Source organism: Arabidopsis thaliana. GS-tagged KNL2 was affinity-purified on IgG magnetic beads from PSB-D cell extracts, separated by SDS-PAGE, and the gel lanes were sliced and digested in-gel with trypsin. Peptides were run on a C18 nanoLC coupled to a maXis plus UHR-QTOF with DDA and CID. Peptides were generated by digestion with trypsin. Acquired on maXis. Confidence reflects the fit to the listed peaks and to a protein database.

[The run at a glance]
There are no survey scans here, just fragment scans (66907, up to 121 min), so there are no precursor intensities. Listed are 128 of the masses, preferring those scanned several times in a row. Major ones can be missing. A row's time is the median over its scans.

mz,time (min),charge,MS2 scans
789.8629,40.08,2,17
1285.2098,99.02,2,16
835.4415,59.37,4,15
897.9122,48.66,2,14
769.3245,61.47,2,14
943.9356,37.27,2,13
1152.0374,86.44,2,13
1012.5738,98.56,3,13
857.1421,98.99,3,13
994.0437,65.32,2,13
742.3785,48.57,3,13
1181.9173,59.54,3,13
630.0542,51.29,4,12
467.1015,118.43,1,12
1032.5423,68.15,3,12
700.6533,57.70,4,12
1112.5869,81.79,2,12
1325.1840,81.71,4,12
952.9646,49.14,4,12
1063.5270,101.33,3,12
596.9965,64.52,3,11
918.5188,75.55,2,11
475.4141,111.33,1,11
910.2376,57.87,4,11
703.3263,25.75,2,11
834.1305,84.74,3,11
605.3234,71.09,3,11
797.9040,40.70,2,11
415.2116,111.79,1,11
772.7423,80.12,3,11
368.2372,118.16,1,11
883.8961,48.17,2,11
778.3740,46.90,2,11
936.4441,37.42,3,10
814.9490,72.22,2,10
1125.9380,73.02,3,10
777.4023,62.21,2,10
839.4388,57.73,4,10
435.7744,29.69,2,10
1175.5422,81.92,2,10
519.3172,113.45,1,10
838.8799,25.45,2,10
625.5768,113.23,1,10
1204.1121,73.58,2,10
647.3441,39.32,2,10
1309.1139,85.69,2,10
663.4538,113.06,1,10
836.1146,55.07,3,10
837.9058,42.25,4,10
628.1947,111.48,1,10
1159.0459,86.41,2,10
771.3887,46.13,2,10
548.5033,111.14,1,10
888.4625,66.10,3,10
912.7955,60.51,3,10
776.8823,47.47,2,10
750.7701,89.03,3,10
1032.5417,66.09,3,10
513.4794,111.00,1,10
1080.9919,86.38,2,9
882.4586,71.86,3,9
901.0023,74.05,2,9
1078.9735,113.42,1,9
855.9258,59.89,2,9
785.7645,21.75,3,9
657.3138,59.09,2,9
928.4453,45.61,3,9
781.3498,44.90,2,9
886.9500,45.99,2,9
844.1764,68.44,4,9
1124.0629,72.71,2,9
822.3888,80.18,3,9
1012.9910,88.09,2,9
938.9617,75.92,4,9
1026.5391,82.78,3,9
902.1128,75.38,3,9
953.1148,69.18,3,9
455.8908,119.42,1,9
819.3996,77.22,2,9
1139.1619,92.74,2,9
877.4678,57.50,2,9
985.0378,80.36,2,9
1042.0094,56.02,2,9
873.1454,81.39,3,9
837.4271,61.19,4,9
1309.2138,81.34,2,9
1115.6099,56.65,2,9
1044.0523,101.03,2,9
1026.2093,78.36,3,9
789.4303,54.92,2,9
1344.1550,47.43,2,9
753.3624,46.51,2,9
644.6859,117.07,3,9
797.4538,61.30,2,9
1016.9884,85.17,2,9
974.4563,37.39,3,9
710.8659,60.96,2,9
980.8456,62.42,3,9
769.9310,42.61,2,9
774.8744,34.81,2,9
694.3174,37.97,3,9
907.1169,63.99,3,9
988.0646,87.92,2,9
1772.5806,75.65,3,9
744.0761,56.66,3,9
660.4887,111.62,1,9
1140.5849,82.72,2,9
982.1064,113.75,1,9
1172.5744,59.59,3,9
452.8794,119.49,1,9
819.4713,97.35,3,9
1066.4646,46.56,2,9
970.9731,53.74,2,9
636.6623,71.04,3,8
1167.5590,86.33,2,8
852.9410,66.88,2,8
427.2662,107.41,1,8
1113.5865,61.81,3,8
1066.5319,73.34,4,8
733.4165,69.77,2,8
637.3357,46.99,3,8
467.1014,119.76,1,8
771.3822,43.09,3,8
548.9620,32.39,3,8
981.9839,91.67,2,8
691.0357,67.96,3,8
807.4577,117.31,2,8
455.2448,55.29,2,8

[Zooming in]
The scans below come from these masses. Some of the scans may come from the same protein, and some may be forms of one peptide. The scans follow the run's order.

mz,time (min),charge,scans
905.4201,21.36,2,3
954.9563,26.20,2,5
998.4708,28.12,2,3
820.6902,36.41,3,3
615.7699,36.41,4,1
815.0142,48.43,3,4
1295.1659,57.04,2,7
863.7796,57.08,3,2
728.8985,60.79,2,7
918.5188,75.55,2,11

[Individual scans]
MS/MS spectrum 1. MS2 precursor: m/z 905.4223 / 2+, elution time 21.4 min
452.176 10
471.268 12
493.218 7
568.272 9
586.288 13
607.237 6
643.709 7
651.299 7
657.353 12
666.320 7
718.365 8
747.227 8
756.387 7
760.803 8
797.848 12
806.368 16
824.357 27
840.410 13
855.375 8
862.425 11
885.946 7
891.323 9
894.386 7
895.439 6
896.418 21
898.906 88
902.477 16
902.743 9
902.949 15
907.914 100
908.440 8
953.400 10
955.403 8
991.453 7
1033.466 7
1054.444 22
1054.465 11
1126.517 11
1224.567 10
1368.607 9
Annotation: {"568.272": "b6-18", "586.288": "b6", "756.387": "b8", "797.848": "y16-17^2", "806.368": "y16^2", "824.357": "y8", "840.410": "b9-17", "896.418": "p-18^2", "953.400": "y9", "1054.444": "y10", "1224.567": "y12", "1368.607": "y14"}
Interpretation: VVQDGSVATESSSSEEAK - 0.90

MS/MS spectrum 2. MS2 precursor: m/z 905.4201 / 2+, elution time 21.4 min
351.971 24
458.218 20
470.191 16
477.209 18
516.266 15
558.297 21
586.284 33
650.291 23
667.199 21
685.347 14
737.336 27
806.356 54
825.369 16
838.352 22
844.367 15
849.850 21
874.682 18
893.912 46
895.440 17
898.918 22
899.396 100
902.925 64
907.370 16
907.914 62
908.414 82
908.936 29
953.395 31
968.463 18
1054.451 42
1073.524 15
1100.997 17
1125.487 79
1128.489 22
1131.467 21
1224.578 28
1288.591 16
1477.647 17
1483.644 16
The same precursor as scan 1 and at about the same time. Shared peaks include that scan's b6, y9, y10, y12 and y16^2.
Annotation: {"458.218": "y4-18", "477.209": "y9^2", "586.284": "b6", "650.291": "y6", "685.347": "b7", "737.336": "y7", "806.356": "y16^2", "953.395": "y9", "968.463": "b10-18", "1054.451": "y10", "1073.524": "b11", "1125.487": "y11", "1224.578": "y12", "1483.644": "y15"}
Interpretation: VVQDGSVATESSSSEEAK - 0.90

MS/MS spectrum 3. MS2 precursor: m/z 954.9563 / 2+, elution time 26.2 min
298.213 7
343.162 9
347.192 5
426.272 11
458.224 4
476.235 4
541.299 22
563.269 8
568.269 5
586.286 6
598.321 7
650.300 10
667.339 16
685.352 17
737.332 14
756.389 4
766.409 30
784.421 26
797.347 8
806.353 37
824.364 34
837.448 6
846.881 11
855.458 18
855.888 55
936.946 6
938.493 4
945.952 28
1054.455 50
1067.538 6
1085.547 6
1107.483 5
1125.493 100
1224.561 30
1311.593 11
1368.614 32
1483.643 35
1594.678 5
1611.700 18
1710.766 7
Relative to scan 1, this peptide measures about 99.07 Da heavier. Recurring here: that scan's y8, y10, y12, y14 and y16^2. Shifted by that mass: that scan's b6 to 685.352 (b7 here), b8 to 855.458 (b9 here).
Annotation: {"298.213": "b3", "343.162": "internal VQD", "347.192": "y3", "426.272": "b4", "458.224": "y4-18", "476.235": "y4", "541.299": "b5", "563.269": "y5", "598.321": "b6", "650.300": "y6", "667.339": "b7-18", "685.352": "b7", "737.332": "y7", "766.409": "b8-18", "784.421": "b8", "797.347": "y16-18^2", "806.353": "y16^2", "824.364": "y8", "837.448": "b9-18", "846.881": "y17-18^2", "855.458": "b9", "855.888": "y17^2", "938.493": "b10-18", "945.952": "p-18^2", "1054.455": "y10", "1067.538": "b11-18", "1085.547": "b11", "1107.483": "y11-18", "1125.493": "y11", "1224.561": "y12", "1311.593": "y13", "1368.614": "y14", "1483.643": "y15", "1594.678": "y16-17", "1611.700": "y16", "1710.766": "y17"}
Interpretation: VVVQDGSVATESSSSEEAK - 0.99

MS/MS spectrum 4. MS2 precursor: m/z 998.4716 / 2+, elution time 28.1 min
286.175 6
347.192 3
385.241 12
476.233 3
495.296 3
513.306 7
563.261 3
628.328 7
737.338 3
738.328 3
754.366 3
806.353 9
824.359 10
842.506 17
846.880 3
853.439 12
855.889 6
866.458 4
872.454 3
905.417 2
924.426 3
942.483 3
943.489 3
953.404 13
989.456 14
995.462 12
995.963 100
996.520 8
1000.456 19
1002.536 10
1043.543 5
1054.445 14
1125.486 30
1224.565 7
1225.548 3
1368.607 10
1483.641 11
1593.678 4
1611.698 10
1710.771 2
Compared with scan 3, the neutral mass is about 87.03 Da heavier. The peaks in common include scan 3's y11, y12, y14, y15, y16, y16^2, y17 and y17^2. Shifted by that mass: scan 3's b3 to 385.241 (b4 here), b4 to 513.306 (b5 here), b5 to 628.328 (b6 here), b9 to 942.483 (b10 here).
Annotation: {"286.175": "b3", "347.192": "y3", "385.241": "b4", "476.233": "y4", "495.296": "b5-18", "513.306": "b5", "563.261": "y5", "628.328": "b6", "737.338": "y7", "754.366": "b8-18", "806.353": "y16^2", "824.359": "y8", "846.880": "y17-18^2", "853.439": "b9-18", "855.889": "y17^2", "905.417": "y18^2", "942.483": "b10", "953.404": "y9", "989.456": "p-18^2", "1043.543": "b11", "1054.445": "y10", "1125.486": "y11", "1224.565": "y12", "1368.607": "y14", "1483.641": "y15", "1593.678": "y16-18", "1611.698": "y16", "1710.771": "y17"}
Interpretation: SVVVQDGSVATESSSSEEAK - 0.99

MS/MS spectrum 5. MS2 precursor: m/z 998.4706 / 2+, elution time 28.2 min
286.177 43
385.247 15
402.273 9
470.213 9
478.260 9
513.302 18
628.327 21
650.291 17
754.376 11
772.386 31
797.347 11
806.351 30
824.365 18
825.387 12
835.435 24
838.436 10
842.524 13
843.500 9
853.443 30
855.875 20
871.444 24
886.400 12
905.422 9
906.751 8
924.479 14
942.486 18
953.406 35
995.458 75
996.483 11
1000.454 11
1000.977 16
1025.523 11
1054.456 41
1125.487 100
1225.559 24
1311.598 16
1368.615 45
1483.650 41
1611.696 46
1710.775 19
Same precursor as scan 4 and at about the same time. Shared peaks include that scan's y11, y14, y15, y16, y16^2, y17, y17^2 and y18^2.
Annotation: {"286.177": "b3", "385.247": "b4", "513.302": "b5", "628.327": "b6", "650.291": "y6", "754.376": "b8-18", "772.386": "b8", "797.347": "y16-18^2", "806.351": "y16^2", "824.365": "y8", "853.443": "b9-18", "855.875": "y17^2", "871.444": "b9", "905.422": "y18^2", "924.479": "b10-18", "942.486": "b10", "953.406": "y9", "1025.523": "b11-18", "1054.456": "y10", "1125.487": "y11", "1311.598": "y13", "1368.615": "y14", "1483.650": "y15", "1611.696": "y16", "1710.775": "y17"}
Interpretation: SVVVQDGSVATESSSSEEAK - 0.99

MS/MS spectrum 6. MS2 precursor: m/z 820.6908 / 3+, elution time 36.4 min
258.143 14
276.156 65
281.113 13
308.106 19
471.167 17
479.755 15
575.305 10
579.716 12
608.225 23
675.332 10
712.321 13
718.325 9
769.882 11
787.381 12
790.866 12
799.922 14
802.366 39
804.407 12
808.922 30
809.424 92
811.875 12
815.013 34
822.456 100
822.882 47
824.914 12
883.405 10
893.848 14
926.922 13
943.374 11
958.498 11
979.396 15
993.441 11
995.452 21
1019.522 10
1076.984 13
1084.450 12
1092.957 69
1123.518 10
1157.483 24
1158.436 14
Annotation: {"258.143": "y2-18", "276.156": "y2", "308.106": "b2", "471.167": "b3", "479.755": "y8^2", "575.305": "y5", "579.716": "b9^2", "608.225": "b4", "718.325": "y18^3", "790.866": "y13^2", "804.407": "y7-17", "815.013": "p-17^3", "883.405": "y15^2", "893.848": "b14^2", "926.922": "y16^2", "943.374": "b15^2", "958.498": "y8", "995.452": "y17^2", "1076.984": "y18^2", "1084.450": "b18-17^2", "1092.957": "b18^2", "1157.483": "b19^2", "1158.436": "b9"}
Interpretation: C[+57.0215]FYHSGQYDSQEHFVALDEK - 0.99

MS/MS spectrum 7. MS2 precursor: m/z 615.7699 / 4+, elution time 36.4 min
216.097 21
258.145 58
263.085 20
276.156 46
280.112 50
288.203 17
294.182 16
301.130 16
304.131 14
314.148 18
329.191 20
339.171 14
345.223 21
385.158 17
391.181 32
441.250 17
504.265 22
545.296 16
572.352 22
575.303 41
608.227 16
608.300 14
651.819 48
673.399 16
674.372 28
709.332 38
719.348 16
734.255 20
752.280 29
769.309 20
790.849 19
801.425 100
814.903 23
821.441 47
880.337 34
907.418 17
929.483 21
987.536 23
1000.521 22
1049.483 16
The same neutral mass as scan 6, in a different charge state and at about the same time. Shared peaks include that scan's b4, y2 and y5.
Annotation: {"216.097": "internal SQ", "258.145": "y2-18", "276.156": "y2", "280.112": "a2", "301.130": "internal YH", "391.181": "y3", "504.265": "y4", "575.303": "y5", "608.227": "b4", "608.300": "y10^2", "651.819": "y11^2", "674.372": "y6", "709.332": "y12^2", "752.280": "b6", "821.441": "y7", "880.337": "b7"}
Interpretation: C[+57.0215]FYHSGQYDSQEHFVALDEK - 0.99

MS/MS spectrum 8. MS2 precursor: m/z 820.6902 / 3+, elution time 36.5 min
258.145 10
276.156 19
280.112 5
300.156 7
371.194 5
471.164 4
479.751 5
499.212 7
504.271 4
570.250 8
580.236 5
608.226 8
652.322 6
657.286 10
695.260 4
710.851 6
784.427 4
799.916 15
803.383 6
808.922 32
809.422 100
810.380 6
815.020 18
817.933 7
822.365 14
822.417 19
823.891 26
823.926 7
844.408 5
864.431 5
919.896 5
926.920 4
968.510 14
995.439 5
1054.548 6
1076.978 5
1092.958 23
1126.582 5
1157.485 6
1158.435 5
Same neutral mass as scan 7, in a different charge state and at about the same time. Recurring here: that scan's b4, y2 and y4.
Annotation: {"258.145": "y2-18", "276.156": "y2", "280.112": "a2", "300.156": "internal ALD", "471.164": "b3", "479.751": "y8^2", "504.271": "y4", "580.236": "a4", "608.226": "b4", "695.260": "b5", "815.020": "p-17^3", "926.920": "y16^2", "995.439": "y17^2", "1076.978": "y18^2", "1092.958": "b18^2", "1157.485": "b19^2", "1158.435": "b9"}
Interpretation: C[+57.0215]FYHSGQYDSQEHFVALDEK - 0.90

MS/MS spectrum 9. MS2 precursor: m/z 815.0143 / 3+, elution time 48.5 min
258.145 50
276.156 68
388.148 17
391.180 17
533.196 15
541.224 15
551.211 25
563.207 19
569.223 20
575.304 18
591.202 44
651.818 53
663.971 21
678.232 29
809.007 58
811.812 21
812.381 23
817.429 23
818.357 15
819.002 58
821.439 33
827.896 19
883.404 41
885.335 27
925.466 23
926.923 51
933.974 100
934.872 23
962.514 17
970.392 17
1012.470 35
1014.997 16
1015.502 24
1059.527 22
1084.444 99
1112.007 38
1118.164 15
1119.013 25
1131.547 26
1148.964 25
Relative to scan 8, the neutral mass is about 17.03 Da lighter. The peaks in common include scan 8's y2 and y16^2. Moved by the same mass, divided by the ion's charge: that scan's b4 to 591.202, b5 to 678.232, b18^2 to 1084.444, b19^2 to 1148.964.
Annotation: {"258.145": "y2-18", "276.156": "y2", "391.180": "y3", "563.207": "a4", "575.304": "y5", "591.202": "b4", "651.818": "y11^2", "663.971": "y17^3", "678.232": "b5", "809.007": "p-18^3", "821.439": "y7", "883.404": "y15^2", "885.335": "b14^2", "926.923": "y16^2", "934.872": "b15^2", "970.392": "b16^2", "1084.444": "b18^2", "1148.964": "b19^2"}
Interpretation: C[+39.9949]FYHSGQYDSQEHFVALDEK - 0.70

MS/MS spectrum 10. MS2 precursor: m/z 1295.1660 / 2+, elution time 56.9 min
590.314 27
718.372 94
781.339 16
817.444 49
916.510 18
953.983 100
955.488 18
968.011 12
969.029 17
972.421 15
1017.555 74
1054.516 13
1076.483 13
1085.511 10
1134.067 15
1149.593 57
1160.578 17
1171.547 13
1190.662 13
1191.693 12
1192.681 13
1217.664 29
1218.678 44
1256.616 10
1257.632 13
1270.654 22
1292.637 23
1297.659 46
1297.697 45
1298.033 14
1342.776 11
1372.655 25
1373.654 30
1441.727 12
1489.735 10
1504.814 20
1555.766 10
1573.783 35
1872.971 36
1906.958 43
Annotation: {"590.314": "y6", "718.372": "y8", "817.444": "y9", "916.510": "y10", "972.421": "b10", "1017.555": "y11", "1085.511": "b11", "1160.578": "y24^2", "1217.664": "y13", "1372.655": "b14", "1373.654": "b14 iso1", "1504.814": "y16"}
Interpretation: VVAESDGGEQLSTVSITVVGASGDLAK - 0.90

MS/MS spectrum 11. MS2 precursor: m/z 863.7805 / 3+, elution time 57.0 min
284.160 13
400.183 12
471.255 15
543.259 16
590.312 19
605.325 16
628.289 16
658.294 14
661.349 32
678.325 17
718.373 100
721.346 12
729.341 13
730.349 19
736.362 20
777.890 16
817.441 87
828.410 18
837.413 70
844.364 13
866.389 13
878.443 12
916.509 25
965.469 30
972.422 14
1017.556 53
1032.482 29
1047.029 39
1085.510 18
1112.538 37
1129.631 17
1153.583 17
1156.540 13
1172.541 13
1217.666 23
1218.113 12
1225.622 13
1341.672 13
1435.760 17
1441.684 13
The same neutral mass as scan 10, at another charge and at about the same time. The peaks in common include that scan's b10, b11, y6, y8, y9, y10, y11 and y13.
Annotation: {"590.312": "y6", "658.294": "b7", "661.349": "y7", "718.373": "y8", "817.441": "y9", "844.364": "b9", "916.509": "y10", "972.422": "b10", "1017.556": "y11", "1085.510": "b11", "1172.541": "b12", "1217.666": "y13", "1441.684": "b15-18"}
Interpretation: VVAESDGGEQLSTVSITVVGASGDLAK - 0.90
Probably co-isolated: GVENVYTQHQPLLFQTMESITR/3 at m/z 864.44, with b4 400.183, y5 605.325, y6 736.362, y7 837.413, y8 965.469, y9 1112.538, b10 1156.540, y10 1225.622, y12 1435.760

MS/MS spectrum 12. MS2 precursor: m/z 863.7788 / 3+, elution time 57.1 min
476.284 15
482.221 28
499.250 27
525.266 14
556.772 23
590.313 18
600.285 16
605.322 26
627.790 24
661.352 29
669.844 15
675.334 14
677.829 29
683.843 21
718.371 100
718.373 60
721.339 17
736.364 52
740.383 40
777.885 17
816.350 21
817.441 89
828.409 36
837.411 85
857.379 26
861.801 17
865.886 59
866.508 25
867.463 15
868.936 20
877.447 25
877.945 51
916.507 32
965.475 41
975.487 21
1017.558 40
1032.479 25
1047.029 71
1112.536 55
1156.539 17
The same neutral mass as scan 10, at another charge and at about the same time. The peaks in common include scan 10's y6, y8, y9, y10 and y11.
Annotation: {"590.313": "y6", "661.352": "y7", "718.373": "y8", "817.441": "y9", "916.507": "y10", "1017.558": "y11"}
Interpretation: VVAESDGGEQLSTVSITVVGASGDLAK - 0.60
Probably co-isolated: GVENVYTQHQPLLFQTMESITR/3 at m/z 864.44, with y4 476.284, b5 499.250, y5 605.322, y6 736.364, y7 837.411, y8 965.475, y9 1112.536, b10 1156.539

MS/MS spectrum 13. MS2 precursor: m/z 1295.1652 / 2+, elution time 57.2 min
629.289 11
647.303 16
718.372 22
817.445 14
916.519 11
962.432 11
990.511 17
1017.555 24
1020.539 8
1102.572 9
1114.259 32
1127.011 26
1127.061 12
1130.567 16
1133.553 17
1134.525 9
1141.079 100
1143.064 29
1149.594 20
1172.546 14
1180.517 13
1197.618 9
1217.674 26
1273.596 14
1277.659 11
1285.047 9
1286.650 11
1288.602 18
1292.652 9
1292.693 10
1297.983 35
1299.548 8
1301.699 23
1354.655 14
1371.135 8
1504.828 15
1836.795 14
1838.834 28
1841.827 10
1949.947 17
The same precursor as scan 10 and at about the same time. Shared peaks include that scan's y8, y9, y10, y11, y13 and y16.
Annotation: {"718.372": "y8", "817.445": "y9", "916.519": "y10", "1017.555": "y11", "1172.546": "b12", "1217.674": "y13", "1273.596": "b13", "1286.650": "p-17^2", "1354.655": "b14-18", "1504.828": "y16"}
Interpretation: VVAESDGGEQLSTVSITVVGASGDLAK - 0.90

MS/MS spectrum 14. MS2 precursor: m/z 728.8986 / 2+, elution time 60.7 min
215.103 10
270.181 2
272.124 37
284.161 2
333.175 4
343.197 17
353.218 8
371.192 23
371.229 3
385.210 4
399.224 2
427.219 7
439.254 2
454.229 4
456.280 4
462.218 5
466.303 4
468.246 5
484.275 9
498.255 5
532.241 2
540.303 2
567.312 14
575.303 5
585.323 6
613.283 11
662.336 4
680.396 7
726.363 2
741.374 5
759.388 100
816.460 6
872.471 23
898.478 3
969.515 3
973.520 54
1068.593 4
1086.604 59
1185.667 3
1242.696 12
Annotation: {"215.103": "b2", "270.181": "internal GVL", "272.124": "b3", "333.175": "y3", "343.197": "a4", "371.192": "b4", "371.229": "internal GVLT", "399.224": "internal TIPS", "427.219": "internal PSLE", "456.280": "a5", "462.218": "y4", "484.275": "b5", "498.255": "internal PSLEA", "567.312": "b6-18", "575.303": "y5", "585.323": "b6", "613.283": "internal PSLEAD", "662.336": "y6", "680.396": "b7-18", "741.374": "y7-18", "759.388": "y7", "872.471": "y8", "973.520": "y9", "1068.593": "y10-18", "1086.604": "y10", "1185.667": "y11", "1242.696": "y12"}
Interpretation: DVGVLTIPSLEADK - 0.99

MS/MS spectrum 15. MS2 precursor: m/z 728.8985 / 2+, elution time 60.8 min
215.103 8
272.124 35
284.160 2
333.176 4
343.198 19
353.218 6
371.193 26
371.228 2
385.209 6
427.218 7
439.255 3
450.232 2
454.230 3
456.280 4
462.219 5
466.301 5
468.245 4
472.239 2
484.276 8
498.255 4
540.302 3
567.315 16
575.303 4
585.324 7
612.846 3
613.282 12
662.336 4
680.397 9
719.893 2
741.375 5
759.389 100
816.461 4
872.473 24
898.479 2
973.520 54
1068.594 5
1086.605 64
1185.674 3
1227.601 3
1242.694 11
The same precursor as scan 14 and at about the same time. The peaks in common include that scan's y5, y6, y7, y8, y9, y10, y11 and y12.
Annotation: {"215.103": "b2", "272.124": "b3", "333.176": "y3", "343.198": "a4", "371.193": "b4", "371.228": "internal GVLT", "427.218": "internal PSLE", "456.280": "a5", "462.219": "y4", "484.276": "b5", "498.255": "internal PSLEA", "567.315": "b6-18", "575.303": "y5", "585.324": "b6", "612.846": "y12-18^2", "613.282": "internal PSLEAD", "662.336": "y6", "680.397": "b7-18", "719.893": "p-18^2", "741.375": "y7-18", "759.389": "y7", "872.473": "y8", "973.520": "y9", "1068.594": "y10-18", "1086.605": "y10", "1185.674": "y11", "1242.694": "y12"}
Interpretation: DVGVLTIPSLEADK - 0.99

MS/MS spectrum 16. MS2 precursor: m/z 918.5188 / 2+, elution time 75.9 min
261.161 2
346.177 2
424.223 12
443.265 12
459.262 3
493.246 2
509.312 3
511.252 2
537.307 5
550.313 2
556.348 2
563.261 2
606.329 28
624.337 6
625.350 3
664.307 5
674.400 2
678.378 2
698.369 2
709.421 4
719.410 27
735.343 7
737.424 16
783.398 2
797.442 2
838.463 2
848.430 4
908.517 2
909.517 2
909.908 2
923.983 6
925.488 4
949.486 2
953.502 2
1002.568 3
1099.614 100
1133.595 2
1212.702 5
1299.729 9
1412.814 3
Annotation: {"261.161": "b2", "424.223": "b3", "509.312": "a4", "511.252": "internal FYLS", "537.307": "b4", "550.313": "y10^2", "606.329": "b5-18", "624.337": "b5", "678.378": "y6", "719.410": "b6-18", "737.424": "b6", "909.517": "p-18^2", "1002.568": "y9", "1099.614": "y10", "1212.702": "y11", "1299.729": "y12", "1412.814": "y13"}
Interpretation: LFYLSIPPNIFVDAVK - 0.90

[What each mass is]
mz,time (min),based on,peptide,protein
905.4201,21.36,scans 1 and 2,VVQDGSVATESSSSEEAK,G6PD3
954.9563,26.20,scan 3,VVVQDGSVATESSSSEEAK,G6PD3
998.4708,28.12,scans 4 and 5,SVVVQDGSVATESSSSEEAK,G6PD3
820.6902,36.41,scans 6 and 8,C[+57.0215]FYHSGQYDSQEHFVALDEK,G6PD3
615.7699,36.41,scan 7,C[+57.0215]FYHSGQYDSQEHFVALDEK,G6PD3
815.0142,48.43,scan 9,C[+39.9949]FYHSGQYDSQEHFVALDEK (uncertain),"G6PD3, if the peptide is right"
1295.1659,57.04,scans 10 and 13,VVAESDGGEQLSTVSITVVGASGDLAK,G6PD3
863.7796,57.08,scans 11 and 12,VVAESDGGEQLSTVSITVVGASGDLAK,G6PD3
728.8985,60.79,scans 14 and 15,DVGVLTIPSLEADK,G6PD3
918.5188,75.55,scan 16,LFYLSIPPNIFVDAVK,G6PD3 (or a close relative)

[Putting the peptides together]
- Scans 1, 2, 3, 4, 5, 6, 7, 8, 10, 11, 13, 14, 15 and 16: 7 peptides of Glucose-6-phosphate 1-dehydrogenase 3, chloroplastic (G6PD3, Q8L743). These scans cover residues 66-126, 190-209 and 222-237 of its 599 residues. 1 of the peptides could also come from a close relative. Scans 9 and 12 may belong here too.